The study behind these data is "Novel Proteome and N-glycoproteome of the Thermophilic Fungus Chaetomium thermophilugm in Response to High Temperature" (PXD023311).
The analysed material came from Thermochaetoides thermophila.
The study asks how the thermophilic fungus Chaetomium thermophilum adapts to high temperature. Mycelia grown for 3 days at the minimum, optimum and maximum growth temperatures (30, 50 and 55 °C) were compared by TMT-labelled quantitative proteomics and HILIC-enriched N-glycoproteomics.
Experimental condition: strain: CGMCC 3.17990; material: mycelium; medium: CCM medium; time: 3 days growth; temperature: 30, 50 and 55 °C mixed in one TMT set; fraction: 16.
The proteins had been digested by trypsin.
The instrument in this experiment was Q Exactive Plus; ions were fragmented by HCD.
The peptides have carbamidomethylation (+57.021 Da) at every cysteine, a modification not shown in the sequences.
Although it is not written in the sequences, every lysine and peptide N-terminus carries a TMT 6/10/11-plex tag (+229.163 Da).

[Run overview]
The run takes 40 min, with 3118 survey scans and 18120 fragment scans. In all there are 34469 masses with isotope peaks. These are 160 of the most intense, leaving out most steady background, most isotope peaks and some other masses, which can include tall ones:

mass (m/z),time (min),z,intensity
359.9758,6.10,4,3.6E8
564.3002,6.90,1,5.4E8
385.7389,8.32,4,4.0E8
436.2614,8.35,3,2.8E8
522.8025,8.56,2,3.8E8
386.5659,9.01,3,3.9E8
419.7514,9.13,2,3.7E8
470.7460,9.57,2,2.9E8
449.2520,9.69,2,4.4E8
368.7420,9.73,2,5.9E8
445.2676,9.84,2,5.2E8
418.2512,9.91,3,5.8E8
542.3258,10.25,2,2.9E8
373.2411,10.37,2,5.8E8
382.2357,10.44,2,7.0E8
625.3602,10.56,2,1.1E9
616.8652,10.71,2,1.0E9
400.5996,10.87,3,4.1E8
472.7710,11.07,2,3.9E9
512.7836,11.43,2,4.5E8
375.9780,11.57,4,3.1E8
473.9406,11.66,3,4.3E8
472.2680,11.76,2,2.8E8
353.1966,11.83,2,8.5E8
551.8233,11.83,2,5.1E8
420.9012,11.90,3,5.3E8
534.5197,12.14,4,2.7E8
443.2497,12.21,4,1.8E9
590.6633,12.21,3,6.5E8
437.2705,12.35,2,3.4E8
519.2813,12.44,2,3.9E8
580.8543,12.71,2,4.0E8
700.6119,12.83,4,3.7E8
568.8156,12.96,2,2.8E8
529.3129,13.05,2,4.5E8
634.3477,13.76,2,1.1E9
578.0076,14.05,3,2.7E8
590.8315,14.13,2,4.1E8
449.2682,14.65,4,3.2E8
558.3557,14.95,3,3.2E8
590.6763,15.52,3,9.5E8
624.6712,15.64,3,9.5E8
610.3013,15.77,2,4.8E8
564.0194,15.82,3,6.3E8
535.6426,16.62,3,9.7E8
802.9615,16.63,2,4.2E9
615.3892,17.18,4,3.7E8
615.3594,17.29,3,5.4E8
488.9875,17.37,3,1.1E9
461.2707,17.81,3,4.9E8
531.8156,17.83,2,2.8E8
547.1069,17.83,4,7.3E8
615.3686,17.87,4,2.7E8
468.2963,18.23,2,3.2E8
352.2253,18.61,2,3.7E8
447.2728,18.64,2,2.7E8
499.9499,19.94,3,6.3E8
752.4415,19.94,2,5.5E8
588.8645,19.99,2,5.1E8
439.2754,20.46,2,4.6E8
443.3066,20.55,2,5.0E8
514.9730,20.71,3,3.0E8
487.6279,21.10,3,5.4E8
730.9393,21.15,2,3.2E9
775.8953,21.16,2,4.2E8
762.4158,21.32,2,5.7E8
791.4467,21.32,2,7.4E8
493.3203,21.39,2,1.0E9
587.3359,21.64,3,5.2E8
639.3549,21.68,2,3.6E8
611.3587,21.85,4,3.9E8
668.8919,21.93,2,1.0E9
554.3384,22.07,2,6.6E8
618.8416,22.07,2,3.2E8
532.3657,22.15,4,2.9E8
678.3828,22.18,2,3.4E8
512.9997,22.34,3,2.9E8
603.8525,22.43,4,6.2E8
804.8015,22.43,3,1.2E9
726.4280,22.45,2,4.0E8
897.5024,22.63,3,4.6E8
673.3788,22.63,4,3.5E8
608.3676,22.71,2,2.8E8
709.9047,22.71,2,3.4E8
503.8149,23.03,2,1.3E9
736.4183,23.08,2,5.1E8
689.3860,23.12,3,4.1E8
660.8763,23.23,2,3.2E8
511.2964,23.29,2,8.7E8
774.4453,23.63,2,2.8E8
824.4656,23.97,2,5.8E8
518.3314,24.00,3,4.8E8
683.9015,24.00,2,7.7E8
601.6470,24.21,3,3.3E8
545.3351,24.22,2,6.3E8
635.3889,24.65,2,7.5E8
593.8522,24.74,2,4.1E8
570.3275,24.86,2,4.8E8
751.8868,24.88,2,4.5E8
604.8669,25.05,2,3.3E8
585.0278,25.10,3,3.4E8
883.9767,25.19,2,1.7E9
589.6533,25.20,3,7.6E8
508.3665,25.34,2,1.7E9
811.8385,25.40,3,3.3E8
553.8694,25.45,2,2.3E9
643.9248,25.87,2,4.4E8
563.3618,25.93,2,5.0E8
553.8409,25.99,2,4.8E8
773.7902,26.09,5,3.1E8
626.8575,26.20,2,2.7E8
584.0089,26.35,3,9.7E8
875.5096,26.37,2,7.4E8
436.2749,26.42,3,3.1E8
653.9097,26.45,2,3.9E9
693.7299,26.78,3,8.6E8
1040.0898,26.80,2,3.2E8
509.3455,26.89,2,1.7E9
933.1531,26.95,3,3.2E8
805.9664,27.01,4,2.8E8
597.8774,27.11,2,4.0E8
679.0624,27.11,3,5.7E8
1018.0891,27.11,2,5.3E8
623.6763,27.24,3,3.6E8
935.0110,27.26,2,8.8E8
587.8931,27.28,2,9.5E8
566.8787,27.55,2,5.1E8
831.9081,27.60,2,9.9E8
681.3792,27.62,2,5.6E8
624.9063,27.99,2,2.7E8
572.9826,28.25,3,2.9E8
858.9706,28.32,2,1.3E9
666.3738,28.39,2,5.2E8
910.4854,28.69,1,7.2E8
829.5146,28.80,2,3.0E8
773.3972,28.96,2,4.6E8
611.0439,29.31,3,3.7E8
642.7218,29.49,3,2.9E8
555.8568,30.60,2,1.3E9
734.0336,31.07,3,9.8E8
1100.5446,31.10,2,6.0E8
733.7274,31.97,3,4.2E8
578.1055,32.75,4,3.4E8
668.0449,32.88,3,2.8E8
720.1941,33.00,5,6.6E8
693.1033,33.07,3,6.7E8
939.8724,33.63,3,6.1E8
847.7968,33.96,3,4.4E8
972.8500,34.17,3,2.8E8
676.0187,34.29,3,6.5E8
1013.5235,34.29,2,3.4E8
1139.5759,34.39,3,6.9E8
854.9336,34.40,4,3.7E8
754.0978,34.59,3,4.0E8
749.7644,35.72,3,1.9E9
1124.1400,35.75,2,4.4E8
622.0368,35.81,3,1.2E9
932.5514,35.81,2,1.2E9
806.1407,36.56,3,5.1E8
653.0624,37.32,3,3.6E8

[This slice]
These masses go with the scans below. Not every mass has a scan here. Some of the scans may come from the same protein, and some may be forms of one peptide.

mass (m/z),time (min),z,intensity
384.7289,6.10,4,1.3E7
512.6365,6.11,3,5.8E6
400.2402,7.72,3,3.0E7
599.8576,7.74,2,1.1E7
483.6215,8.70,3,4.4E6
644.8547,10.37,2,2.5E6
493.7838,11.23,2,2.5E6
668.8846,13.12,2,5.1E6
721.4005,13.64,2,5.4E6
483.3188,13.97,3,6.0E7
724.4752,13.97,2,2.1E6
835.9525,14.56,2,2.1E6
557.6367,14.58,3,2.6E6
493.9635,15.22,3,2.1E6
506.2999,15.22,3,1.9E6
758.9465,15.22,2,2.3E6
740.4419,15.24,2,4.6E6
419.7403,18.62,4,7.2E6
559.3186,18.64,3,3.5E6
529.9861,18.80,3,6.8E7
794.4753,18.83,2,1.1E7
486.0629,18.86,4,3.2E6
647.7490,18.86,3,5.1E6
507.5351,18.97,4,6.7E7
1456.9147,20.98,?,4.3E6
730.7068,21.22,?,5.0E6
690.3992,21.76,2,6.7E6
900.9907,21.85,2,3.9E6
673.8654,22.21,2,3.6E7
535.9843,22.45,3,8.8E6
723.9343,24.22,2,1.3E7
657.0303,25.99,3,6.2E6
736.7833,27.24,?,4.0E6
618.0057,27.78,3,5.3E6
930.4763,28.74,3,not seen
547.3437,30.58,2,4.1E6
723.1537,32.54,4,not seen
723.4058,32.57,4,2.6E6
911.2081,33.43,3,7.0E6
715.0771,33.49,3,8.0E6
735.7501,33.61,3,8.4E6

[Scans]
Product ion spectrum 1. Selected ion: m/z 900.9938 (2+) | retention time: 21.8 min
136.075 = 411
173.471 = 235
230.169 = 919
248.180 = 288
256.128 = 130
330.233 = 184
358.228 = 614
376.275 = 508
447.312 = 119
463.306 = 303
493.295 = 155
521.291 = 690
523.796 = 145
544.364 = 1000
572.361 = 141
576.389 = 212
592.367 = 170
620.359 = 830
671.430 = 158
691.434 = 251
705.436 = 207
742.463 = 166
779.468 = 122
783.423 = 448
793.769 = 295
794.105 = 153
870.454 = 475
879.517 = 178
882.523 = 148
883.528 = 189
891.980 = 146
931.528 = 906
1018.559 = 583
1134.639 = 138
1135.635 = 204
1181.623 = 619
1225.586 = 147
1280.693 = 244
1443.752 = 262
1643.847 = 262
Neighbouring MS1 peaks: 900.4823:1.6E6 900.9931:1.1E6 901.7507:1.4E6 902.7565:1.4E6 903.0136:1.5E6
Peak identities:
ion	m/z
y1 +K	376.275
y2 +S	463.306
y3 +L	576.389
y4 +E	705.436
y6 +PE	931.528
y7 +S	1018.559
y8 +Y	1181.623
y9 +V	1280.693
y10 +Y	1443.752
b1 +Q	358.228
b2 +Y	521.291
b3 +V	620.359
b4 +Y	783.423
b5 +S	870.454
b8 +PEE	1225.586
a1	330.233
a2	493.295
a3	592.367
p-18^2	891.980
Y immonium	136.075
intact tag	230.169
Best hit: QYVYSPEELSK
Probability: 99%
Source protein: chitin synthase (CTHT_0030070, G0S3N9, Chaetomium thermophilum)

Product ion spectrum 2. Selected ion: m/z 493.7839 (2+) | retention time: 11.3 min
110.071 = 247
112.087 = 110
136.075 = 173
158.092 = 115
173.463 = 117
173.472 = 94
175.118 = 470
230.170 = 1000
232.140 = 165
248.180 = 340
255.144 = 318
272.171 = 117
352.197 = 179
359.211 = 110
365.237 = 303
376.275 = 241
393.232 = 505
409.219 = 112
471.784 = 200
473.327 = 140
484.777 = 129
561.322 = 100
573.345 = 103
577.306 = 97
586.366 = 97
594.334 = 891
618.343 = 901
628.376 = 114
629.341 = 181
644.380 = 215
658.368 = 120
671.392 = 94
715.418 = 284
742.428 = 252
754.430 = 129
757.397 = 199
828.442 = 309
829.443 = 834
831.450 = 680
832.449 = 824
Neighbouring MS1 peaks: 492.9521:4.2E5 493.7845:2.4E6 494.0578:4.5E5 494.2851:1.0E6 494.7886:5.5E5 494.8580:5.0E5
Peak identities:
ion	m/z
y1 +R	175.118
y2 +P	272.171
y6	594.334
b1 +Y	393.232
b3 +PA	561.322
b4 +G	618.343
y1-17	158.092
y2-17	255.144
y3-17	352.197
y4-17	409.219
y6-17	577.306
a1	365.237
p-18^2	484.777
R-17 immonium	112.087
Y immonium	136.075
intact tag	230.170
Best hit: YPAGPPR
Probability: 99%
Source protein: Putative sequence-specific DNA binding protein (CTHT_0012790, G0S194, Chaetomium thermophilum)
Likely interfering peptide: ELTAAPR [z=2] - b3 573.345, y6 628.376, b4 644.380, b5 715.418

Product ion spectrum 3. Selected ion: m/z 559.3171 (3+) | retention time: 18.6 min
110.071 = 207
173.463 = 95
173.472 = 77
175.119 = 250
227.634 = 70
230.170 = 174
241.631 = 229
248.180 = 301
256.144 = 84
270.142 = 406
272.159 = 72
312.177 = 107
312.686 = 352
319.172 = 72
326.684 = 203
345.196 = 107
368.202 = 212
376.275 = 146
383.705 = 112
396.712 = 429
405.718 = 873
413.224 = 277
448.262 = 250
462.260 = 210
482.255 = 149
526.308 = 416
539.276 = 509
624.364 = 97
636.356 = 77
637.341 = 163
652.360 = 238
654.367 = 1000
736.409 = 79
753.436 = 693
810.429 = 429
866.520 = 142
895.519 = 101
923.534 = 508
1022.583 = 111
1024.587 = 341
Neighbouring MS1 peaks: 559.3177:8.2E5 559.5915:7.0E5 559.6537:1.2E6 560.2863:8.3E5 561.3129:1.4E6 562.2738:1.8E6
Peak identities:
ion	m/z
y1 +R	175.119
y2 +H	312.177
y3 +T	413.224
y4 +L	526.308
y5 +Q	654.367
y6 +V	753.436
y7 +L	866.520
y8 +G	923.534
y9 +T	1024.587
b1 +D	345.196
b2 +H	482.255
b2^2	241.631
b3 +G	539.276
b3^2	270.142
b4 +L	652.360
b4^2	326.684
b6 +TG	810.429
b6^2	405.718
b7^2 +L	462.260
b8 +V	1022.583
y5-18	636.356
y5-17	637.341
y5-17^2	319.172
y6-17	736.409
b5-18^2	368.202
b6-18^2	396.712
a4	624.364
GLT internal	272.159
H immonium	110.071
intact tag	230.170
Best hit: DHGLTGLVQLTHR
Probability: 99%
Source protein: tRNA (adenine(58)-N(1))-methyltransferase catalytic subunit TRM61 (CTHT_0064980, G0SG44, Chaetomium thermophilum)

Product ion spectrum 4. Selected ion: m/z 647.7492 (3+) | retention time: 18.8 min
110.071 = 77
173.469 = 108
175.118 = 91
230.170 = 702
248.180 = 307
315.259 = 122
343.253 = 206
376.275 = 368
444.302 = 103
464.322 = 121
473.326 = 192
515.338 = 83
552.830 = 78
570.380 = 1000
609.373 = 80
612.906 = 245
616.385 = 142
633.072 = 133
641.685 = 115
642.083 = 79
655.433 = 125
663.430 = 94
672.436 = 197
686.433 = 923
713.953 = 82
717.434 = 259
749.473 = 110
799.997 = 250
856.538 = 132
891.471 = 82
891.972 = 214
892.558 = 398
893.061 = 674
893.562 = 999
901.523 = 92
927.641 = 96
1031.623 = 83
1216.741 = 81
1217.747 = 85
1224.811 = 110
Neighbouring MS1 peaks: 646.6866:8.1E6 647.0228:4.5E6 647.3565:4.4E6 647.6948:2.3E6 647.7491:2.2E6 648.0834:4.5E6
Peak identities:
ion	m/z
y1 +K	376.275
y2 +P	473.326
y3 +P	570.380
y4 +K	927.641
y4^2	464.322
y7 +PSL	1224.811
y7^2	612.906
y8^2 +T	663.430
y9^2 +T	713.953
y10^2 +A	749.473
y11^2 +T	799.997
b1 +L	343.253
b2 +T	444.302
b3 +A	515.338
b4 +T	616.385
b5 +T	717.434
b7 +PS	901.523
b9^2 +LK	686.433
a1	315.259
PSLK internal	655.433
intact tag	230.170
Best hit: LTATTPSLKPPK
Probability: 99%
Source protein: Coatomer subunit gamma (CTHT_0012100, G0S125, Chaetomium thermophilum)

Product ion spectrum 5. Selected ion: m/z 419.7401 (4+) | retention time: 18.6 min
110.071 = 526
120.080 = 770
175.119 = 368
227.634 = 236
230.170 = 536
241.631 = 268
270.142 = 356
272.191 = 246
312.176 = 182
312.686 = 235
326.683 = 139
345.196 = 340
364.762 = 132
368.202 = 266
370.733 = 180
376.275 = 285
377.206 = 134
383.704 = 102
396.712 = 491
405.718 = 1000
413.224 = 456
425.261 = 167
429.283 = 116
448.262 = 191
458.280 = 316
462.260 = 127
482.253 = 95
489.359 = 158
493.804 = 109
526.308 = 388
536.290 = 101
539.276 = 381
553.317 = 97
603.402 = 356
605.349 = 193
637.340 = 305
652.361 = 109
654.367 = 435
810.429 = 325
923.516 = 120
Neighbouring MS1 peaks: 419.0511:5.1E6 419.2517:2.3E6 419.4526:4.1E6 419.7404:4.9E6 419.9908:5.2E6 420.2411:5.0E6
Same neutral mass as scan 3, at another charge and at about the same time. The peaks in common include that scan's b6, b6^2, b7^2, y1, y2, y3, y4 and y5.
Peak identities:
ion	m/z
y1 +R	175.119
y2 +H	312.176
y3 +T	413.224
y4 +L	526.308
y5 +Q	654.367
b1 +D	345.196
b2 +H	482.253
b2^2	241.631
b3 +G	539.276
b3^2	270.142
b4 +L	652.361
b4^2	326.683
b5^2 +T	377.206
b6 +G	810.429
b6^2	405.718
b7 +L	923.516
b7^2	462.260
y5-17	637.340
b5-18^2	368.202
b6-18^2	396.712
H immonium	110.071
intact tag	230.170
Best hit: DHGLTGLVQLTHR
Probability: 99%
Source protein: tRNA (adenine(58)-N(1))-methyltransferase catalytic subunit TRM61 (CTHT_0064980, G0SG44, Chaetomium thermophilum)

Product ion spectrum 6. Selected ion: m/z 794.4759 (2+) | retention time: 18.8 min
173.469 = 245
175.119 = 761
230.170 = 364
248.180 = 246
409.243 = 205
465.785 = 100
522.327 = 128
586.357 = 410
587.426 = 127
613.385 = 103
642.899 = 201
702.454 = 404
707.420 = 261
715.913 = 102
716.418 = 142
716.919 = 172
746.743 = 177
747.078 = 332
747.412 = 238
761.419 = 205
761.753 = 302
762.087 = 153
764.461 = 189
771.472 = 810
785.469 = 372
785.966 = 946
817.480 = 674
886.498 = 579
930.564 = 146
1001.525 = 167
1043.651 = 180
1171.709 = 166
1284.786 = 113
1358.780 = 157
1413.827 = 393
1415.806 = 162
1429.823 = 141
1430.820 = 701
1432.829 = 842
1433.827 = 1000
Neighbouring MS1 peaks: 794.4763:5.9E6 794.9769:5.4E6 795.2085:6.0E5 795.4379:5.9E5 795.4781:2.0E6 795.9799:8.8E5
Peak identities:
ion	m/z
y1 +R	175.119
y6	771.472
y7 +D	886.498
y8 +D	1001.525
b1 +K	587.426
b2 +D	702.454
b3 +D	817.480
b4 +I	930.564
b4^2	465.785
b5 +I	1043.651
b5^2	522.327
b6 +Q	1171.709
b6^2	586.357
b7 +L	1284.786
b7^2	642.899
b8 +E	1413.827
b8^2	707.420
p-18^2	785.469
p-17^2	785.966
intact tag	230.170
Best hit: KDDIIQLER
Probability: 99%
Source protein: glutamate--tRNA ligase (CTHT_0024950, G0S5P0, Chaetomium thermophilum)

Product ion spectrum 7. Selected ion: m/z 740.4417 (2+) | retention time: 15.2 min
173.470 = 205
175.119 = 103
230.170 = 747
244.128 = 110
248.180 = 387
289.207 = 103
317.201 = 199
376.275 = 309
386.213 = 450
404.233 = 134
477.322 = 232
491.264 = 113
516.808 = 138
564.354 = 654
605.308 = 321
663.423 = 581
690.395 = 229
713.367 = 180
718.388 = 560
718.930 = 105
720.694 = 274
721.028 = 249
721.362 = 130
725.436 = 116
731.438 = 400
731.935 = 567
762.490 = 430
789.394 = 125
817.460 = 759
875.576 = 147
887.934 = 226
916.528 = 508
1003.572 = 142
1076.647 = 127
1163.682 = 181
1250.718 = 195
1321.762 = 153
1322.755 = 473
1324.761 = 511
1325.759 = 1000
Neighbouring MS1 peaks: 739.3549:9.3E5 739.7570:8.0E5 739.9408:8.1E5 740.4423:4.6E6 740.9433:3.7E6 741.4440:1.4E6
Peak identities:
ion	m/z
y1 +K	376.275
y2 +T	477.322
y3 +S	564.354
y4 +V	663.423
y5 +V	762.490
y6 +L	875.576
y8 +SN	1076.647
y9 +S	1163.682
b1 +S	317.201
b2 +S	404.233
b3 +S	491.264
b4 +N	605.308
b5 +L	718.388
b6 +V	817.460
b7 +V	916.528
a1	289.207
a5	690.395
p-18^2	731.438
intact tag	230.170
p-18^2+i	731.935
Best hit: SSSNLVVSTK
Probability: 99%
Source protein: Maintenance of ploidy protein mob2 (CTHT_0052780, G0SDS1, Chaetomium thermophilum)

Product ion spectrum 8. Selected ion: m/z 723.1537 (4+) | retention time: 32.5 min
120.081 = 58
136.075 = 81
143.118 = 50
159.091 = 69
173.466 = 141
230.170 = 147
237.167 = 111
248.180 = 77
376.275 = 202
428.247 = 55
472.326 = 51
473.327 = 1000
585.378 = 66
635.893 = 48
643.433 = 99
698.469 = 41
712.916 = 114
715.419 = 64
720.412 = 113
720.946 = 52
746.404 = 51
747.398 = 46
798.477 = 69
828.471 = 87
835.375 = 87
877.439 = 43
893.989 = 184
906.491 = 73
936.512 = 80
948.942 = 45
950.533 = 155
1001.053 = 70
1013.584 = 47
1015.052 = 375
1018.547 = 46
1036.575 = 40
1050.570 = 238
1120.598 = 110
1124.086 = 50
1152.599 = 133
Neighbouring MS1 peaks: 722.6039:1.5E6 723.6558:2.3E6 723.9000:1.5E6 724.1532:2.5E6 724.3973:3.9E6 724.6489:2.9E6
Peak identities:
ion	m/z
y1 +K	376.275
y2 +P	473.327
y2^2	237.167
y4 +GL	643.433
b3 +LIE	585.378
b4 +I	698.469
b8	1013.584
b11^2 +IFR	715.419
b13^2 +PE	828.471
b14^2 +M	893.989
b15^2 +L	950.533
b16^2 +E	1015.052
b17^2 +A	1050.570
b18^2 +M(ox)	1124.086
b19^2 +G	1152.599
F immonium	120.081
intact tag	230.170
Best hit: LIEIGNSGIFRPEMLEAM(ox)GLPK
Probability: 99%
Source protein: Phenylalanine--tRNA ligase alpha subunit (CTHT_0027130, G0S6W7, Chaetomium thermophilum)

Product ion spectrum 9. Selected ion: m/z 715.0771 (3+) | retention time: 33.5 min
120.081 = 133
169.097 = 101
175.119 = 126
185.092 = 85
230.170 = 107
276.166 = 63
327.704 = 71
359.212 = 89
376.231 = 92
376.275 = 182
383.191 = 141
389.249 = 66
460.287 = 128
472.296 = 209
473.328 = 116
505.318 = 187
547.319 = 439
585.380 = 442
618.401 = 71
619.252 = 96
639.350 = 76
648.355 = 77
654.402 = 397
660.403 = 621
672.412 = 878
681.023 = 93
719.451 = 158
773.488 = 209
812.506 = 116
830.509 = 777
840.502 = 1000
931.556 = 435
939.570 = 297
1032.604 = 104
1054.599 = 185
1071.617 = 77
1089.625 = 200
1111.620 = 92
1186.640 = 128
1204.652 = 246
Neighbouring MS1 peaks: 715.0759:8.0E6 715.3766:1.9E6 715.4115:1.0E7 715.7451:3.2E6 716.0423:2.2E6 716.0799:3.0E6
Peak identities:
ion	m/z
y1 +R	175.119
y2 +T	276.166
y3 +I	389.249
y4 +A	460.287
y5 +S	547.319
y6 +L	660.403
y7 +I	773.488
y8 +G	830.509
y9 +T	931.556
y10 +T	1032.604
y11 +G	1089.625
y12 +N(deam)	1204.652
b1 +E	359.212
b2 +L	472.296
b3 +I	585.380
b4 +S	672.412
b6 +PA	840.502
b7 +V	939.570
b8 +N(deam)	1054.599
b9 +G	1111.620
y11-18	1071.617
y12-18	1186.640
b4-18	654.402
a6	812.506
PA internal	169.097
SP internal	185.092
PAVN(deam) internal	383.191
intact tag	230.170
Best hit: ELISPAVN(deam)GTTGILSAITR
Probability: 99%
Source protein: Cinnamyl-alcohol dehydrogenase-like protein (CTHT_0001570, G0RZ36, Chaetomium thermophilum)

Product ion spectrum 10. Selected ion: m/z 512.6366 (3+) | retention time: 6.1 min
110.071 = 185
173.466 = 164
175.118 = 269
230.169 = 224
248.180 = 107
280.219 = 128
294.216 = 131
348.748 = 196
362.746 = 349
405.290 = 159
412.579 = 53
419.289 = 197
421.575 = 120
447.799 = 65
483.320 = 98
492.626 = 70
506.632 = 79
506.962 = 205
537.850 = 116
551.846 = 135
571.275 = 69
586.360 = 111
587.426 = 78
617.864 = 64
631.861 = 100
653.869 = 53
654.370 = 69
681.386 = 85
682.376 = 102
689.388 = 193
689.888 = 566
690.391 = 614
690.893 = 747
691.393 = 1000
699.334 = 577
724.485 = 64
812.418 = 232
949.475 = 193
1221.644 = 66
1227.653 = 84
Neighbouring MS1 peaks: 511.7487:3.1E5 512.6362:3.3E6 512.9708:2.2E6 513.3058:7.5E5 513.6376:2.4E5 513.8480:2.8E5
Peak identities:
ion	m/z
y1 +R	175.118
y4 +HCV	571.275
y6 +GA	699.334
y7 +I	812.418
y8 +H	949.475
b1 +K	587.426
b1^2	294.216
b2 +H	724.485
b2^2	362.746
b3^2 +I	419.289
b4^2 +G	447.799
b5^2 +A	483.320
b6^2 +H	551.846
b7^2 +C	631.861
p-18^3	506.632
p-17^3	506.962
H immonium	110.071
intact tag	230.169
Best hit: KHIGAHCVR
Probability: 99%
Source protein: Uncharacterized protein (CTHT_0033440, G0S5S4, Chaetomium thermophilum)

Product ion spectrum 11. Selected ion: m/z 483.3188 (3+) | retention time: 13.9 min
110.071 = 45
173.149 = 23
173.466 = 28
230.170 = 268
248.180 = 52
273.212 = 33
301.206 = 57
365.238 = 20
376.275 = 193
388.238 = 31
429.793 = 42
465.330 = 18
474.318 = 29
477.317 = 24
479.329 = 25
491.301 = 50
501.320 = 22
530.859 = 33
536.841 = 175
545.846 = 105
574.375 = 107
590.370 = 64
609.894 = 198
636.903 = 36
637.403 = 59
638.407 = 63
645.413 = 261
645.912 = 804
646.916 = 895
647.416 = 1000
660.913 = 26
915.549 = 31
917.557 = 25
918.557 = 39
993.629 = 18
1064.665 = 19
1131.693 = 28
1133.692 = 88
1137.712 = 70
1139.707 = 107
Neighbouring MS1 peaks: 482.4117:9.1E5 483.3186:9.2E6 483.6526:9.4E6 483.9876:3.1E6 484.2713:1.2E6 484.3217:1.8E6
Peak identities:
ion	m/z
y1 +K	376.275
y2 +D	491.301
y3 +V	590.370
y4^2 +K	474.318
y5^2 +L	530.859
y6^2 +S	574.375
b1 +A	301.206
b2 +S	388.238
b3 +L	501.320
b4^2 +K	429.793
b5^2 +V	479.329
b6^2 +D	536.841
a1	273.212
p-18^3	477.317
intact tag	230.170
Best hit: ASLKVDK
Probability: 99%
Source protein: Lactose permease-like protein (CTHT_0055680, G0SC27, Chaetomium thermophilum)

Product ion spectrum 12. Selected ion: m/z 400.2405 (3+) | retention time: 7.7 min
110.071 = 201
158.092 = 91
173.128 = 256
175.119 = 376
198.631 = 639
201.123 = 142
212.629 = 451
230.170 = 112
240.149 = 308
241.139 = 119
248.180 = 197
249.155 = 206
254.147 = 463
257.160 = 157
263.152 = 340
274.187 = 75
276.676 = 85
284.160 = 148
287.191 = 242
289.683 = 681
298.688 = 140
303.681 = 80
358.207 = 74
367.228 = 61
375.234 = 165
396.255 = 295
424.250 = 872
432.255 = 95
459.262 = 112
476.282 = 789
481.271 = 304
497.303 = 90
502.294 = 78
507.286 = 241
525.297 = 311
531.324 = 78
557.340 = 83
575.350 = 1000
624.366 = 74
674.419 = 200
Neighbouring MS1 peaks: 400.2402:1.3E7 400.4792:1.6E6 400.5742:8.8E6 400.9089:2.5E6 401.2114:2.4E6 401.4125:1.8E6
Peak identities:
ion	m/z
y1 +R	175.119
y2 +V	274.187
y3 +T	375.234
y4 +T	476.282
y5 +V	575.350
y6 +V	674.419
b1 +G	287.191
b2 +H	424.250
b2^2	212.629
b3 +T	525.297
b3^2	263.152
b4 +V	624.366
y1-17	158.092
y2-17	257.160
y3-17	358.207
y5-18	557.340
b3-18	507.286
b3-18^2	254.147
b4-18^2	303.681
a2	396.255
a3	497.303
TV-28 internal	173.128
TV internal	201.123
H immonium	110.071
intact tag	230.170
Best hit: GHTVVTTVR
Probability: 99%
Source protein: Cinnamyl-alcohol dehydrogenase-like protein (CTHT_0001570, G0RZ36, Chaetomium thermophilum)

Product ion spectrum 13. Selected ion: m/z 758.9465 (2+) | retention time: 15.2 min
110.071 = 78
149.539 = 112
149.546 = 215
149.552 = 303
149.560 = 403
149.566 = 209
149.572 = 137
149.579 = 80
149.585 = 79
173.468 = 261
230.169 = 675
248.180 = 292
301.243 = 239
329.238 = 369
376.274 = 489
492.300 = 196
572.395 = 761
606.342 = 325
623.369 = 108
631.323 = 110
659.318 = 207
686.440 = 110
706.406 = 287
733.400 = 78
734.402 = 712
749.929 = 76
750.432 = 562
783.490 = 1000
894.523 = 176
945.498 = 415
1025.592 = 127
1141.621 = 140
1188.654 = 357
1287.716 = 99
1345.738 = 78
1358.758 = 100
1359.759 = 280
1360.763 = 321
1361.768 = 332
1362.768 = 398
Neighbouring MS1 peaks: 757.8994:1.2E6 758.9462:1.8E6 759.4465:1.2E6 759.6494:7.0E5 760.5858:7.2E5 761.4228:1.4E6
Peak identities:
ion	m/z
y1 +K	376.274
y3 +PV	572.395
y4 +N	686.440
y5 +P	783.490
y7 +NQ	1025.592
y8 +Y	1188.654
b1 +V	329.238
b2 +Y	492.300
b3 +N	606.342
b4 +Q	734.402
b6 +PN	945.498
b8 +PV	1141.621
y6-17	894.523
a1	301.243
a4	706.406
p-17^2	750.432
intact tag	230.169
Best hit: VYNQPNPVK
Probability: 99%
Source protein: Lactose permease-like protein (CTHT_0055680, G0SC27, Chaetomium thermophilum)

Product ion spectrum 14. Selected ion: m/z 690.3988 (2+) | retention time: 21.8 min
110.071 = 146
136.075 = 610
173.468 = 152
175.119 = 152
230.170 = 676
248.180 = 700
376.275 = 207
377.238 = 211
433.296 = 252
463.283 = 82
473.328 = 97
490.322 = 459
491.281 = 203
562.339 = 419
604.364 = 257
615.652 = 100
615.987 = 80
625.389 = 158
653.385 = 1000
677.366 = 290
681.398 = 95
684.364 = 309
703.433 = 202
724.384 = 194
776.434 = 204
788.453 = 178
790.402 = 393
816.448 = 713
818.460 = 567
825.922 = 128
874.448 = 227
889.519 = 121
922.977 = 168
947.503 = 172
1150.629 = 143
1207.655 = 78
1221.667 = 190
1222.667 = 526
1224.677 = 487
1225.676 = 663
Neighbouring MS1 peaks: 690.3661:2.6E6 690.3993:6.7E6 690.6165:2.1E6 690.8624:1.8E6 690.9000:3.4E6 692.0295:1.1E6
Peak identities:
ion	m/z
y1 +K	376.275
y2 +G	433.296
y3 +E	562.339
y4 +D	677.366
y5 +V	776.434
y6 +L	889.519
b3 +GGF	491.281
b4 +L	604.364
b5 +V	703.433
b6 +D	818.460
b7 +E	947.503
a3	463.283
p-18^2	681.398
intact tag	230.170
Best hit: GGFLVDEGK
Probability: 99%
Source protein: tRNA (adenine(58)-N(1))-methyltransferase catalytic subunit TRM61 (CTHT_0064980, G0SG44, Chaetomium thermophilum)

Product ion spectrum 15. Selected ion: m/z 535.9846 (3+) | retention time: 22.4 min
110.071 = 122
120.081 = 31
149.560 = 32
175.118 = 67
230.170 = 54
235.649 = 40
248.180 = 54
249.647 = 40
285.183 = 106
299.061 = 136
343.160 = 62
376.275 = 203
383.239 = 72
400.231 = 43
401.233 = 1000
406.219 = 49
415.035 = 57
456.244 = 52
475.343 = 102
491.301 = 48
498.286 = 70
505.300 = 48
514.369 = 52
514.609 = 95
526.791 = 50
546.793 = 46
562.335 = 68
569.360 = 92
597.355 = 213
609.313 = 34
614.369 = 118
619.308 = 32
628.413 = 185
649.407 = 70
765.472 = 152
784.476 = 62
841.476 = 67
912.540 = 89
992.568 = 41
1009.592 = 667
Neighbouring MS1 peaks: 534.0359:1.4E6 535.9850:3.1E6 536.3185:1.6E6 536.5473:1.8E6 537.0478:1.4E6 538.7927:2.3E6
Peak identities:
ion	m/z
y1 +R	175.118
y4 +IIL	514.369
y5 +N	628.413
y6 +H	765.472
y6^2	383.239
y7 +F	912.540
y8 +P	1009.592
y8^2	505.300
b2 +GN	401.233
b3 +P	498.286
b4 +V	597.355
b6 +PF	841.476
b8^2 +HN	546.793
y8-17	992.568
a4	569.360
PFHNI internal	609.313
H immonium	110.071
F immonium	120.081
intact tag	230.170
Best hit: GNPVPFHNIILR
Probability: 99%
Source protein: Peptide hydrolase (CTHT_0026040, G0S6A3, Chaetomium thermophilum)

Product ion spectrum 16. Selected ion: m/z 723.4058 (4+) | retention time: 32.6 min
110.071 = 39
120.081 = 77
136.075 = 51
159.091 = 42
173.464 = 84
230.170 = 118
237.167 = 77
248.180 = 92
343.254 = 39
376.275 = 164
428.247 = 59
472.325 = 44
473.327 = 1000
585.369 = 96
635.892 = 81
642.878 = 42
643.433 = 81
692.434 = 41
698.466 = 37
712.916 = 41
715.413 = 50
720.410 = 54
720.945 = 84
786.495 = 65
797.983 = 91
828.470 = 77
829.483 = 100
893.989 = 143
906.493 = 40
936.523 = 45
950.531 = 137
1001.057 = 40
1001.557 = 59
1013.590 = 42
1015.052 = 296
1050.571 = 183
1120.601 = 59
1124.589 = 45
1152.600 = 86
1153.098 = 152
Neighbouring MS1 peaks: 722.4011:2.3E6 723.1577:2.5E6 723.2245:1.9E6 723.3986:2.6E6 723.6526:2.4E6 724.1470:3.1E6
Peak identities:
ion	m/z
y1 +K	376.275
y2 +P	473.327
y2^2	237.167
y4 +GL	643.433
b1 +L	343.254
b4 +IEI	698.466
b8	1013.590
b13^2	828.470
b14^2 +M	893.989
b15^2 +L	950.531
b16^2 +E	1015.052
b17^2 +A	1050.571
b19^2 +M(ox)G	1152.600
F immonium	120.081
intact tag	230.170
b19^2+i	1153.098
Best hit: LIEIGNSGIFRPEMLEAM(ox)GLPK selected as M+1
Probability: 99%
Source protein: Phenylalanine--tRNA ligase alpha subunit (CTHT_0027130, G0S6W7, Chaetomium thermophilum)

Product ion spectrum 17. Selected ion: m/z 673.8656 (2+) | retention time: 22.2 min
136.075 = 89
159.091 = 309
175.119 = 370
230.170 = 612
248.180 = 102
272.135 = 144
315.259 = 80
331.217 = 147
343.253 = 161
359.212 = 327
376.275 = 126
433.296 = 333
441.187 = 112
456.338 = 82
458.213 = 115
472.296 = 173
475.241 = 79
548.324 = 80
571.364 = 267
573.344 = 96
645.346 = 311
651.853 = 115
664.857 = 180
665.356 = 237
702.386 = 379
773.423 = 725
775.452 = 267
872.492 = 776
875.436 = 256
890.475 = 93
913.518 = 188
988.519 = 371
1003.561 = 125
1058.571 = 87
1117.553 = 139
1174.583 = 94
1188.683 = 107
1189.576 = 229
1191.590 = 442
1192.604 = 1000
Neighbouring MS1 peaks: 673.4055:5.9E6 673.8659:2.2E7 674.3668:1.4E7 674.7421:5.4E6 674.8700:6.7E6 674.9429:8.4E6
Peak identities:
ion	m/z
y1 +R	175.119
y3 +WN	475.241
y5 +AV	645.346
y7 +TE	875.436
y8 +L	988.519
b1 +E	359.212
b2 +L	472.296
b3 +T	573.344
b4 +E	702.386
b5 +A	773.423
b6 +V	872.492
b7 +W	1058.571
y2-17	272.135
y3-17	458.213
a1	331.217
p-18^2	664.857
p-17^2	665.356
W immonium	159.091
intact tag	230.170
Best hit: ELTEAVWNR
Probability: 99%
Source protein: Uncharacterized protein (CTHT_0054110, G0SBM5, Chaetomium thermophilum)
Likely interfering peptide: LLDGAVDGK [z=2] - y1 376.275, y2 433.296, b2 456.338, y3 548.324, b3 571.364, y6 775.452, y7 890.475, b7 913.518, y8 1003.561

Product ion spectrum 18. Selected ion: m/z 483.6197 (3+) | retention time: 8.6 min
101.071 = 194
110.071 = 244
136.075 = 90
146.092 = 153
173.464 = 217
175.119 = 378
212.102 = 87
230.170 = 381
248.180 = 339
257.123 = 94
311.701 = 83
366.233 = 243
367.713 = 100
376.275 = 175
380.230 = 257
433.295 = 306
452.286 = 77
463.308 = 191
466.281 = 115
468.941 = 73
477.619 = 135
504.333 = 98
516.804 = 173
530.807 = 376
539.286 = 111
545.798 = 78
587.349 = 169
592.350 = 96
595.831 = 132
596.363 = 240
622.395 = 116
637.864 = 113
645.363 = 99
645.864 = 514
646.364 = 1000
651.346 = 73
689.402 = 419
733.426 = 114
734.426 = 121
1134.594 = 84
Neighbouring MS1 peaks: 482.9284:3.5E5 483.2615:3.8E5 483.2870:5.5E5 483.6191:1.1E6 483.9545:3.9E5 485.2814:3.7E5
Peak identities:
ion	m/z
y1 +R	175.119
y5	646.364
b4^2	466.281
b5^2 +E	530.807
b6^2 +L	587.349
b7^2 +T	637.864
p-18^3	477.619
Q immonium	101.071
intact tag	230.170
Best hit: KESQELTR
Probability: 95%
Source protein: Uncharacterized protein (CTHT_0003030, G0RZI0, Chaetomium thermophilum)

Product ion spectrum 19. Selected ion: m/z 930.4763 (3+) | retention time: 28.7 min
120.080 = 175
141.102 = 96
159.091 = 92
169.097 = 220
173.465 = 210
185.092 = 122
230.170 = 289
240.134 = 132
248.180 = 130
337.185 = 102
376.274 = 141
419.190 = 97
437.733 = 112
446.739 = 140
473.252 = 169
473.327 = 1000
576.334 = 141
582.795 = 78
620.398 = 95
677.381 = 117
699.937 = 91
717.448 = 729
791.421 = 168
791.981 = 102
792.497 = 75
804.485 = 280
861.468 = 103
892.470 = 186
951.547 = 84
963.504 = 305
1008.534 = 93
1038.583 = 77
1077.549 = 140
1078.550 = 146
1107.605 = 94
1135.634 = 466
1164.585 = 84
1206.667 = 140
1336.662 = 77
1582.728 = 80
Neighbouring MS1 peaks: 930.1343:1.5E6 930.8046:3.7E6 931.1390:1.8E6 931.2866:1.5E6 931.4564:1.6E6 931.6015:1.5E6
Peak identities:
ion	m/z
y1 +K	376.274
y2 +P	473.327
y3 +F	620.398
y4 +P	717.448
y5 +S	804.485
y6 +F	951.547
y7 +S	1038.583
y8 +P	1135.634
y9 +A	1206.667
b3 +AFQ	576.334
b4 +T	677.381
b5 +N	791.421
b6 +T	892.470
b7 +A	963.504
b8 +N	1077.549
b9 +S	1164.585
b11 +TA	1336.662
b13 +MD	1582.728
AP-28 internal	141.102
AP internal	169.097
PS internal	185.092
PSFS internal	419.190
F immonium	120.080
intact tag	230.170
b8+i	1078.550
Best hit: AFQTNTANSTAMDAPSFSPFPK selected as M+1
Probability: 99%
Source protein: Chitin synthase-like protein (CTHT_0049020, G0SB61, Chaetomium thermophilum)

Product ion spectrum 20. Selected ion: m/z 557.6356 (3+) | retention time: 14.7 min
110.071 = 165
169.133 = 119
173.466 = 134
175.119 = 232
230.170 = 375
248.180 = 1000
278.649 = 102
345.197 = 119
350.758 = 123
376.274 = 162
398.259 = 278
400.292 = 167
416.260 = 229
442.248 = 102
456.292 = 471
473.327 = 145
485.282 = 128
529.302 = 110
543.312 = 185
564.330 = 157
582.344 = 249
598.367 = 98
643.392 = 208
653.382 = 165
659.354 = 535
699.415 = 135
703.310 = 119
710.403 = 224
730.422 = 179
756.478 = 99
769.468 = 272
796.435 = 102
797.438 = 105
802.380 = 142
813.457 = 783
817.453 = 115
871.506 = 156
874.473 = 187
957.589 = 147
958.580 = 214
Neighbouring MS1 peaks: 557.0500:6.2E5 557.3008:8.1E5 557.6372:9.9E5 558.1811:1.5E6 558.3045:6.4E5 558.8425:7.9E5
Peak identities:
ion	m/z
y1 +R	175.119
y3 +LQ	416.260
y5 +NI	643.392
y6 +S	730.422
y7 +S	817.453
y8 +G	874.473
b2 +PA	398.259
b4 +PS	582.344
b5 +A	653.382
b6 +G	710.403
b7 +S	797.438
b4-18	564.330
intact tag	230.170
Best hit: PAPSAGSGSSNILQR
Probability: 99%
Source protein: Multifunctional tryptophan biosynthesis protein (CTHT_0070860, G0SFH6, Chaetomium thermophilum)

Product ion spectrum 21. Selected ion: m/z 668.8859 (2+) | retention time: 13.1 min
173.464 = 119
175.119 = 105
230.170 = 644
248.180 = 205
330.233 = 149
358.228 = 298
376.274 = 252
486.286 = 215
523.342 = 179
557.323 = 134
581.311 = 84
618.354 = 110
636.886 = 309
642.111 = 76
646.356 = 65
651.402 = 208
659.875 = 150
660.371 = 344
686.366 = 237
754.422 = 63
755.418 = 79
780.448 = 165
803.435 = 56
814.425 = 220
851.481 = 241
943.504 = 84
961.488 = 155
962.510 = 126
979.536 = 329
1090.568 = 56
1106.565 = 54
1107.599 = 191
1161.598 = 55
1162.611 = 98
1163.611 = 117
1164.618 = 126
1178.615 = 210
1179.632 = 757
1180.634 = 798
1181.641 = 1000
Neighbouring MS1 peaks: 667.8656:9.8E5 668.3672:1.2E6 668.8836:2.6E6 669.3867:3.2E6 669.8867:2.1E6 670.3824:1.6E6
Peak identities:
ion	m/z
y1 +K	376.274
y2 +F	523.342
y3 +Q	651.402
y4 +E	780.448
y5 +A	851.481
y6 +Q	979.536
b1 +Q	358.228
b2 +Q	486.286
b3 +A	557.323
b4 +E	686.366
b5 +Q	814.425
b6 +F	961.488
y6-17	962.510
a1	330.233
p-18^2	659.875
p-17^2	660.371
intact tag	230.170
Best hit: QQAEQFK
Probability: 99%
Source protein: Protein MLP1 homolog (MLP1, G0SA56, Chaetomium thermophilum)

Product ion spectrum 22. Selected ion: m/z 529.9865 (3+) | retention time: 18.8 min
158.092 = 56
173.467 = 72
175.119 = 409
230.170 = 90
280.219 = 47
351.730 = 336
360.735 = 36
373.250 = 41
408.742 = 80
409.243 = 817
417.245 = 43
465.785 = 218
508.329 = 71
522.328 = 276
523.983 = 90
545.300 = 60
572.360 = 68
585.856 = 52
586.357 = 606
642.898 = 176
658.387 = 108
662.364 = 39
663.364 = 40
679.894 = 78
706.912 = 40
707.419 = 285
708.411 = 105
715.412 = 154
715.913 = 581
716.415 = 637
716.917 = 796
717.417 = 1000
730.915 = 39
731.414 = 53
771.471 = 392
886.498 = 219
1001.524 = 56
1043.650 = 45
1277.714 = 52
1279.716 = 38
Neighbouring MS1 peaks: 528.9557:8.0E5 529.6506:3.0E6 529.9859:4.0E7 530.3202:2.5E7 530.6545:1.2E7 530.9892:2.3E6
The same neutral mass as scan 6, in a different charge state and at about the same time. Recurring here: scan 6's b5^2, b6^2, b7^2, b8^2, y1, y6, y7 and y8.
Peak identities:
ion	m/z
y1 +R	175.119
y3 +LE	417.245
y4 +Q	545.300
y5 +I	658.387
y6 +I	771.471
y7 +D	886.498
y8 +D	1001.524
b2^2 +KD	351.730
b3^2 +D	409.243
b4^2 +I	465.785
b5 +I	1043.650
b5^2	522.328
b6^2 +Q	586.357
b7^2 +L	642.898
b8^2 +E	707.419
y1-17	158.092
p-18^3	523.983
intact tag	230.170
Best hit: KDDIIQLER
Probability: 99%
Source protein: glutamate--tRNA ligase (CTHT_0024950, G0S5P0, Chaetomium thermophilum)

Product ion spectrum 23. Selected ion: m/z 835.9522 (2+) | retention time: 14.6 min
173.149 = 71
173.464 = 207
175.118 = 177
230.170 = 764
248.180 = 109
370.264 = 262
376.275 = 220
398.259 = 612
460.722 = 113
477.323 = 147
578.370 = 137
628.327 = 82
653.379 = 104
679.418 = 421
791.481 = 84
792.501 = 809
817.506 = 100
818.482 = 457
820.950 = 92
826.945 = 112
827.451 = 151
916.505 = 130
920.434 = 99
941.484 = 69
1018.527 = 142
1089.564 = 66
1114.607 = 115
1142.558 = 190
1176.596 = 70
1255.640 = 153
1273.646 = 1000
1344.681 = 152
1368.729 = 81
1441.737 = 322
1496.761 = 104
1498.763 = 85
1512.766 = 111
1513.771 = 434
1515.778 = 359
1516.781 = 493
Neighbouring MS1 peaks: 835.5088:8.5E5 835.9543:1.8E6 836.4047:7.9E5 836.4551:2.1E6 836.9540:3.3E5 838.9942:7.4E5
The same neutral mass as scan 20, in a different charge state and at about the same time. Recurring here: that scan's b2, b5 and y1.
Peak identities:
ion	m/z
y1 +R	175.118
y10	1018.527
y11 +A	1089.564
y12 +S	1176.596
y13 +P	1273.646
y14 +A	1344.681
b2 +PA	398.259
b5 +PSA	653.379
b9	941.484
b11 +SN	1142.558
b12 +I	1255.640
b13 +L	1368.729
y13-18^2	628.327
a2	370.264
p-18^2	826.945
intact tag	230.170
p-18^2+i	827.451
Best hit: PAPSAGSGSSNILQR
Probability: 99%
Source protein: Multifunctional tryptophan biosynthesis protein (CTHT_0070860, G0SFH6, Chaetomium thermophilum)

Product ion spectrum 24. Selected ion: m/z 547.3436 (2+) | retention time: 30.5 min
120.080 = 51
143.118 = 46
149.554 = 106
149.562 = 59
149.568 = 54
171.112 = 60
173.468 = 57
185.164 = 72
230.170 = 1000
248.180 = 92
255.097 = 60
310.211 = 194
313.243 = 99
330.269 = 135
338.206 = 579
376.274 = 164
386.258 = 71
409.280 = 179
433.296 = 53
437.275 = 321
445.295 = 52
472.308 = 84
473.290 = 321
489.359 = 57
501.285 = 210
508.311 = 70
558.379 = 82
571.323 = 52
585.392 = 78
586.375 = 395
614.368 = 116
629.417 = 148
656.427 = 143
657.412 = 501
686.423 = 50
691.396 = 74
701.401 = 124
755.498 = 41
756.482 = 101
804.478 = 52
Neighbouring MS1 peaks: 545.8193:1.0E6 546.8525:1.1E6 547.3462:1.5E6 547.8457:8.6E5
Peak identities: none made
Best hit: unidentified

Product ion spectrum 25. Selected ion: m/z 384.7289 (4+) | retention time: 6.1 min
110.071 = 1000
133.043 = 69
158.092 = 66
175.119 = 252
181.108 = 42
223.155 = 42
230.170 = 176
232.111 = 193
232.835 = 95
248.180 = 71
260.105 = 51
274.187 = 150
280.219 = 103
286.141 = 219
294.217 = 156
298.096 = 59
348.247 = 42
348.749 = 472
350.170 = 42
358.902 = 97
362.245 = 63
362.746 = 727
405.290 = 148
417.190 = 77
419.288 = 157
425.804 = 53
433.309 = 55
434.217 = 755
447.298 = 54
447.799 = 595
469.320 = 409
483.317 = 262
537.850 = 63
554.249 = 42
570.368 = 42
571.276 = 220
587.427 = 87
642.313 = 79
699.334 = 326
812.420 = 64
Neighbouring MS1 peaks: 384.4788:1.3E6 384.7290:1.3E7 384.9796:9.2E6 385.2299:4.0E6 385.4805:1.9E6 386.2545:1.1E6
The same neutral mass as scan 10, at another charge and at about the same time. Recurring here: scan 10's b2^2, b3^2, b4^2, b5^2, y1, y4, y6 and y7.
Peak identities:
ion	m/z
y1 +R	175.119
y2 +V	274.187
y3 +C	434.217
y4 +H	571.276
y4^2	286.141
y5 +A	642.313
y6 +G	699.334
y6^2	350.170
y7 +I	812.420
b1 +K	587.427
b1^2	294.217
b2^2 +H	362.746
b3^2 +I	419.288
b4^2 +G	447.799
b5^2 +A	483.317
y1-17	158.092
y3-17	417.190
y4-17	554.249
CV-28 internal	232.111
CV internal	260.105
HC internal	298.096
H immonium	110.071
C(cam) immonium	133.043
intact tag	230.170
Best hit: KHIGAHCVR
Probability: 99%
Source protein: Uncharacterized protein (CTHT_0033440, G0S5S4, Chaetomium thermophilum)

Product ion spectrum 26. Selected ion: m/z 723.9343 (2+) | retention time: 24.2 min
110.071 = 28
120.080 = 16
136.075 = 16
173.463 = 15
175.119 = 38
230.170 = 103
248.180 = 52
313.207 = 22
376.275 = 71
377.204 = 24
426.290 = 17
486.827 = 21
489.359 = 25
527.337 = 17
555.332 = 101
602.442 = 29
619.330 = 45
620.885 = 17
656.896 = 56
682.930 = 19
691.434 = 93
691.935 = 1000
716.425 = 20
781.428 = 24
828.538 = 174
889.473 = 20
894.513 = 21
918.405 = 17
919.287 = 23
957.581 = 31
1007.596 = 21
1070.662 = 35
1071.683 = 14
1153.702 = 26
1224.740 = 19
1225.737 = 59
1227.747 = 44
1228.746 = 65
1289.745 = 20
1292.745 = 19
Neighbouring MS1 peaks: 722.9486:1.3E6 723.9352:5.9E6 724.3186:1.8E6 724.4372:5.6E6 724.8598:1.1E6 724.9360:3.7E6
Peak identities:
ion	m/z
y1 +K	376.275
y2 +L	489.359
y3 +L	602.442
y5 +PE	828.538
y6 +E	957.581
y7 +L	1070.662
b1 +M(ox)	377.204
b3 +LE	619.330
b2-64	426.290
b3-64	555.332
b5-64	781.428
b6-64	894.513
b7-64	1007.596
p-64^2	691.935
intact tag	230.170
Best hit: M(ox)LEPELLK
Probability: 99%
Source protein: Multifunctional tryptophan biosynthesis protein (CTHT_0070860, G0SFH6, Chaetomium thermophilum)

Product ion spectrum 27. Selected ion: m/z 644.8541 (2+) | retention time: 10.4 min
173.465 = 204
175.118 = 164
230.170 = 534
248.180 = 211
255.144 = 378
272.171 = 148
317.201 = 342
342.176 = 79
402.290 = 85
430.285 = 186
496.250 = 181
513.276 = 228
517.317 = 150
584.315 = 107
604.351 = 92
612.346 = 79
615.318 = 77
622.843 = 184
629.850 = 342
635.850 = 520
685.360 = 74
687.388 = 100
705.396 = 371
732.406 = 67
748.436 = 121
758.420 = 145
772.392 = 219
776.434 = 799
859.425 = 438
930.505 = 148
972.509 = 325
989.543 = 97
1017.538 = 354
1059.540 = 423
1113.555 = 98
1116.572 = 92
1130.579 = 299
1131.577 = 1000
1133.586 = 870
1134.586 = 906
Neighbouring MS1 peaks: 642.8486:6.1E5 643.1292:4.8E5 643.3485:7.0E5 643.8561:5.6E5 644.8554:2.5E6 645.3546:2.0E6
Peak identities:
ion	m/z
y1 +R	175.118
y2 +P	272.171
y5 +PGS	513.276
y6 +A	584.315
y7 +T	685.360
y8 +S	772.392
y9 +S	859.425
y10 +L	972.509
b1 +S	317.201
b2 +L	430.285
b3 +S	517.317
b4 +S	604.351
b5 +T	705.396
b6 +A	776.434
b8 +PG	930.505
b9 +S	1017.538
y2-17	255.144
y3-17	342.176
y5-17	496.250
b5-18	687.388
b6-18	758.420
a2	402.290
a6	748.436
a9	989.543
p-18^2	635.850
intact tag	230.170
Best hit: SLSSTAPGSPR
Probability: 99%
Source protein: 6-phosphofructo-2-kinase 1-like protein (CTHT_0008350, G0S011, Chaetomium thermophilum)

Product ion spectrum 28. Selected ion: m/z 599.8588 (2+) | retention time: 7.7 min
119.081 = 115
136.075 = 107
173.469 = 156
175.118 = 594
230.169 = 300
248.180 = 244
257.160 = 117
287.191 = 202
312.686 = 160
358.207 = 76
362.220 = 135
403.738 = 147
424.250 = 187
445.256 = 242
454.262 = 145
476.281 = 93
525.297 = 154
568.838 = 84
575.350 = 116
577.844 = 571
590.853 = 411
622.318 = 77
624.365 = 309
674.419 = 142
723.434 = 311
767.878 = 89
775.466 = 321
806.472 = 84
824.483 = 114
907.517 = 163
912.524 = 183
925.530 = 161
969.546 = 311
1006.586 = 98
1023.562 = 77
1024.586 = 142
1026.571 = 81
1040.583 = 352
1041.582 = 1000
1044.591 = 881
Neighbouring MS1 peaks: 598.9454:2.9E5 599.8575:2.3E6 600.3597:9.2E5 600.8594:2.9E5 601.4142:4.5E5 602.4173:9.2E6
The same neutral mass as scan 12, at another charge and at about the same time. Recurring here: that scan's b1, b2, b3, b4, y1, y4, y5 and y6.
Peak identities:
ion	m/z
y1 +R	175.118
y4 +TTV	476.281
y5 +V	575.350
y6 +V	674.419
y7 +T	775.466
y8 +H	912.524
b1 +G	287.191
b2 +H	424.250
b3 +T	525.297
b4 +V	624.365
b4^2	312.686
b5 +V	723.434
b5^2	362.220
b6 +T	824.483
b7 +T	925.530
y2-17	257.160
y3-17	358.207
b6-18	806.472
b6-18^2	403.738
b7-18	907.517
b7-18^2	454.262
b8-18	1006.586
p-18^2	590.853
intact tag	230.169
Best hit: GHTVVTTVR
Probability: 99%
Source protein: Cinnamyl-alcohol dehydrogenase-like protein (CTHT_0001570, G0RZ36, Chaetomium thermophilum)

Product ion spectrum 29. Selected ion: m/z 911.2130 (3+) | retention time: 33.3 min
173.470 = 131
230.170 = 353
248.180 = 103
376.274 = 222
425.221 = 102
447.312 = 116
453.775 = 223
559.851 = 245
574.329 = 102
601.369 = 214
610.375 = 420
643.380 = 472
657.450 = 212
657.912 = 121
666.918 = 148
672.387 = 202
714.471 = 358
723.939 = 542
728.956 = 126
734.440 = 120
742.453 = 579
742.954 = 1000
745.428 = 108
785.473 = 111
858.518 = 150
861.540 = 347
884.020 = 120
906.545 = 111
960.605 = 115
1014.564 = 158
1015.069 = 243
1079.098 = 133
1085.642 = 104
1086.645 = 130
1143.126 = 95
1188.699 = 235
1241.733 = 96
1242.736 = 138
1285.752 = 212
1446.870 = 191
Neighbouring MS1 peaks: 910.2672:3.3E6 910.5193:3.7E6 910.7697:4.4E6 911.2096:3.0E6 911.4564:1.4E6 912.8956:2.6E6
Peak identities:
ion	m/z
y1 +K	376.274
y2 +A	447.312
y4 +PL	657.450
y5 +G	714.471
y6 +F	861.540
y7 +V	960.605
y9 +PM	1188.699
y10 +P	1285.752
y10^2	643.380
b4	906.545
b4^2	453.775
b6^2 +LV	559.851
b7^2 +T	610.375
b8^2 +I	666.918
b9 +N	1446.870
b9^2	723.939
b7-18^2	601.369
b8-18^2	657.912
PPMV internal	425.221
intact tag	230.170
Best hit: GKFDLVTINPPMVFGPLAK
Probability: 99%
Source protein: Cinnamyl-alcohol dehydrogenase-like protein (CTHT_0001570, G0RZ36, Chaetomium thermophilum)

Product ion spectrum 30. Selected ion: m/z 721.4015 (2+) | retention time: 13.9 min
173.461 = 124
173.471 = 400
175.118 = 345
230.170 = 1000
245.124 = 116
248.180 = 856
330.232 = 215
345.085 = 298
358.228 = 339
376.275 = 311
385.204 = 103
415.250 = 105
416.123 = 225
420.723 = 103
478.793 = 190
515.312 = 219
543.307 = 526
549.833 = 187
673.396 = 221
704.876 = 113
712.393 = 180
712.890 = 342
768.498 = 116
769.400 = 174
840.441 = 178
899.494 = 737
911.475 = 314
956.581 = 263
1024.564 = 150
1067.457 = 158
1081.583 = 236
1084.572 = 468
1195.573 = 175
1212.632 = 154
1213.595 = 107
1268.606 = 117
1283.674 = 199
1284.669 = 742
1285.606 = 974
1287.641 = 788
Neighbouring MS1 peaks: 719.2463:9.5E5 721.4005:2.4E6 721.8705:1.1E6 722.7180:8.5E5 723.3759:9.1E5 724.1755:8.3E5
Peak identities:
ion	m/z
y1 +R	175.118
y7	673.396
y9 +PE	899.494
y11 +GQ	1084.572
b1 +Q	358.228
b2 +G	415.250
b3 +Q	543.307
b5 +PE	769.400
b6 +A	840.441
b7 +A	911.475
b8 +L	1024.564
b9 +G	1081.583
y2-17	245.124
a1	330.232
a3	515.312
p-18^2	712.393
p-17^2	712.890
EAAL internal	385.204
intact tag	230.170
Best hit: QGQPEAALGVSR
Probability: 99%
Source protein: Chitin synthase-like protein (CTHT_0049020, G0SB61, Chaetomium thermophilum)

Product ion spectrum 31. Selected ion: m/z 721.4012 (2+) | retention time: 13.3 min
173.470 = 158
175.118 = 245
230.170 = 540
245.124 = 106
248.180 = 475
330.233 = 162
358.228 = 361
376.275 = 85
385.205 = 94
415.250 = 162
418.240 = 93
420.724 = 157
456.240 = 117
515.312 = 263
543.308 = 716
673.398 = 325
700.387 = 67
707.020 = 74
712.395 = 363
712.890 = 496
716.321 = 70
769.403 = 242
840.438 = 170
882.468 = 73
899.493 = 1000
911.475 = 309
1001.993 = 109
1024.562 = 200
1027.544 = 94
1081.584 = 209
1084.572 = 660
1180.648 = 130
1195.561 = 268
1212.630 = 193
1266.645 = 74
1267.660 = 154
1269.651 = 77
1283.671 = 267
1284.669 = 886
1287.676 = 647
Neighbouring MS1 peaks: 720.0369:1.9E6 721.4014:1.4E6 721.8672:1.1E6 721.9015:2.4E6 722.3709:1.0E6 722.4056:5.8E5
Same precursor as scan 30. The peaks in common include that scan's b6, b7, b8, b9, y1, y7, y9 and y11.
Peak identities:
ion	m/z
y1 +R	175.118
y4 +GVS	418.240
y7 +AAL	673.398
y9 +PE	899.493
y10 +Q	1027.544
y11 +G	1084.572
b1 +Q	358.228
b2 +G	415.250
b3 +Q	543.308
b5 +PE	769.403
b6 +A	840.438
b7 +A	911.475
b8 +L	1024.562
b9 +G	1081.584
b10 +V	1180.648
y2-17	245.124
y9-17	882.468
a1	330.233
a3	515.312
p-18^2	712.395
p-17^2	712.890
EAAL internal	385.205
intact tag	230.170
Best hit: QGQPEAALGVSR
Probability: 99%
Source protein: Chitin synthase-like protein (CTHT_0049020, G0SB61, Chaetomium thermophilum)

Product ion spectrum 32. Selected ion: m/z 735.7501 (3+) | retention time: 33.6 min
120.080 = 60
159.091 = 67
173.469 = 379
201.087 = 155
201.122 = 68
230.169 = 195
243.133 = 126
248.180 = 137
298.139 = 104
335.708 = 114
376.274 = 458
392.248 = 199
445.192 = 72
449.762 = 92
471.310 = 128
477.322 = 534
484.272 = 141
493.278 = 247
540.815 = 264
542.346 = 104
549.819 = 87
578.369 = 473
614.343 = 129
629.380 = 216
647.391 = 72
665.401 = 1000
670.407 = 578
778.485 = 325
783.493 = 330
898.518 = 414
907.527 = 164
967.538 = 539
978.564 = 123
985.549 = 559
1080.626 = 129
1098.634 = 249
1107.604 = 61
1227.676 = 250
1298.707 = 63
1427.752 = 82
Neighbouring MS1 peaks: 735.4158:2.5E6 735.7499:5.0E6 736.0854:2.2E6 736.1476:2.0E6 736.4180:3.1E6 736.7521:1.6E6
Peak identities:
ion	m/z
y1 +K	376.274
y2 +T	477.322
y3 +T	578.369
y4 +S	665.401
y5 +L	778.485
y6 +E	907.527
y7 +A	978.564
y8 +E	1107.604
b2 +LQ	471.310
b3 +A	542.346
b4 +Q	670.407
b5 +I	783.493
b6 +D	898.518
b7 +S	985.549
b8 +L	1098.634
b9 +E	1227.676
b10 +A	1298.707
b11 +E	1427.752
y4-18	647.391
b7-18	967.538
b8-18	1080.626
EA internal	201.087
SL internal	201.122
LE internal	243.133
DSLE internal	445.192
intact tag	230.169
Best hit: LQAQIDSLEAELSTTK
Probability: 99%
Source protein: Protein MLP1 homolog (MLP1, G0SA56, Chaetomium thermophilum)

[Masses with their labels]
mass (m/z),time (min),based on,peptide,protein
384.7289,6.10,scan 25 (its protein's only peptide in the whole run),KHIGAHCVR,Uncharacterized protein (G0S5S4) (rests on one peptide)
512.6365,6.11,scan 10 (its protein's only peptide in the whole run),KHIGAHCVR,Uncharacterized protein (G0S5S4) (rests on one peptide)
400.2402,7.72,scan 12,GHTVVTTVR,Cinnamyl-alcohol dehydrogenase-like protein (G0RZ36)
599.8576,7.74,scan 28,GHTVVTTVR,Cinnamyl-alcohol dehydrogenase-like protein (G0RZ36)
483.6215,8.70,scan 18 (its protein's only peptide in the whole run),KESQELTR,Uncharacterized protein (G0RZI0) (rests on one peptide)
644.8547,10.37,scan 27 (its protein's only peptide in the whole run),SLSSTAPGSPR,6-phosphofructo-2-kinase 1-like protein (G0S011) (rests on one peptide)
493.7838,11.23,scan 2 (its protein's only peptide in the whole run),YPAGPPR,Putative sequence-specific DNA binding protein (G0S194) (rests on one peptide)
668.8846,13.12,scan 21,QQAEQFK,MLP1
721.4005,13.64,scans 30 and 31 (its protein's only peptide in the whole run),QGQPEAALGVSR,Chitin synthase-like protein (G0SB61) (rests on one peptide)
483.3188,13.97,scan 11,ASLKVDK,Lactose permease-like protein (G0SC27)
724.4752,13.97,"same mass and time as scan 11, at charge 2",ASLKVDK,Lactose permease-like protein (G0SC27)
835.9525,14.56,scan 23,PAPSAGSGSSNILQR,Multifunctional tryptophan biosynthesis protein (G0SFH6)
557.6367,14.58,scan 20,PAPSAGSGSSNILQR,Multifunctional tryptophan biosynthesis protein (G0SFH6)
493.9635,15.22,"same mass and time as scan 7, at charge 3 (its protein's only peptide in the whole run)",SSSNLVVSTK,Maintenance of ploidy protein mob2 (G0SDS1) (rests on one peptide)
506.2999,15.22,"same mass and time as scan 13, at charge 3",VYNQPNPVK,Lactose permease-like protein (G0SC27)
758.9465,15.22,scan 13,VYNQPNPVK,Lactose permease-like protein (G0SC27)
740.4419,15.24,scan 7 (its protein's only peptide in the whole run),SSSNLVVSTK,Maintenance of ploidy protein mob2 (G0SDS1) (rests on one peptide)
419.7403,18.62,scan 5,DHGLTGLVQLTHR,tRNA (adenine(58)-N(1))-methyltransferase catalytic subunit TRM61 (G0SG44)
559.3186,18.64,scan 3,DHGLTGLVQLTHR,tRNA (adenine(58)-N(1))-methyltransferase catalytic subunit TRM61 (G0SG44)
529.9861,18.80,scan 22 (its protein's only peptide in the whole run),KDDIIQLER,glutamate--tRNA ligase (G0S5P0) (rests on one peptide)
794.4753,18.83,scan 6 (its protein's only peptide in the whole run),KDDIIQLER,glutamate--tRNA ligase (G0S5P0) (rests on one peptide)
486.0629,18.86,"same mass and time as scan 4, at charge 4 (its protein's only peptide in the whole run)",LTATTPSLKPPK,Coatomer subunit gamma (G0S125) (rests on one peptide)
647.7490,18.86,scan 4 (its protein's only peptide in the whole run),LTATTPSLKPPK,Coatomer subunit gamma (G0S125) (rests on one peptide)
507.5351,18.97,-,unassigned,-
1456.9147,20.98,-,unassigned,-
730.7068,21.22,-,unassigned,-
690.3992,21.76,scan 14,GGFLVDEGK,tRNA (adenine(58)-N(1))-methyltransferase catalytic subunit TRM61 (G0SG44)
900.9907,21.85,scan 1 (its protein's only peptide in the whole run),QYVYSPEELSK,chitin synthase (G0S3N9) (rests on one peptide)
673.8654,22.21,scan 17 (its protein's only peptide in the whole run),ELTEAVWNR,Uncharacterized protein (G0SBM5) (rests on one peptide)
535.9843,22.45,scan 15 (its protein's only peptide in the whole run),GNPVPFHNIILR,Peptide hydrolase (G0S6A3) (rests on one peptide)
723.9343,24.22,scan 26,M(ox)LEPELLK,Multifunctional tryptophan biosynthesis protein (G0SFH6)
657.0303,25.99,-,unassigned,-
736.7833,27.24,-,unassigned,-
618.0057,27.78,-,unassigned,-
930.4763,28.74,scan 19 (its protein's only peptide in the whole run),AFQTNTANSTAMDAPSFSPFPK selected as M+1,Chitin synthase-like protein (G0SB61) (rests on one peptide)
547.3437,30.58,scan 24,unassigned,-
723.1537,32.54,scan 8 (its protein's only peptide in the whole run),LIEIGNSGIFRPEMLEAM(ox)GLPK,Phenylalanine--tRNA ligase alpha subunit (G0S6W7) (rests on one peptide)
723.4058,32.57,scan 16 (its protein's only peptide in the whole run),LIEIGNSGIFRPEMLEAM(ox)GLPK selected as M+1,Phenylalanine--tRNA ligase alpha subunit (G0S6W7) (rests on one peptide)
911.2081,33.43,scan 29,GKFDLVTINPPMVFGPLAK,Cinnamyl-alcohol dehydrogenase-like protein (G0RZ36)
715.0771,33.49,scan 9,ELISPAVN(deam)GTTGILSAITR,Cinnamyl-alcohol dehydrogenase-like protein (G0RZ36)
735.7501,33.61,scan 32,LQAQIDSLEAELSTTK,MLP1

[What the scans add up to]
- Scans 3, 5 and 14: 2 peptides of tRNA (adenine(58)-N(1))-methyltransferase catalytic subunit TRM61 (CTHT_0064980, G0SG44, Chaetomium thermophilum). These scans cover residues 242-254 and 259-267 of its 535 residues.
- Scans 9, 12, 28 and 29: 3 peptides of Cinnamyl-alcohol dehydrogenase-like protein (CTHT_0001570, G0RZ36, Chaetomium thermophilum). These scans cover residues 25-33, 98-116 and 189-207 of its 349 residues.
- Scans 11 and 13: 2 peptides of Lactose permease-like protein (CTHT_0055680, G0SC27, Chaetomium thermophilum). These scans cover residues 520-535 of its 550 residues.
- Scans 19, 30 and 31: 2 peptides of Chitin synthase-like protein (CTHT_0049020, G0SB61, Chaetomium thermophilum). These scans cover residues 72-93 and 372-383 of its 834 residues.
- Scans 20, 23 and 26: 2 peptides of Multifunctional tryptophan biosynthesis protein (CTHT_0070860, G0SFH6, Chaetomium thermophilum). These scans cover residues 235-249 and 396-403 of its 775 residues.
- Scans 21 and 32: 2 peptides of Protein MLP1 homolog (MLP1, G0SA56, Chaetomium thermophilum). These scans cover residues 849-864 and 986-992 of its 2085 residues.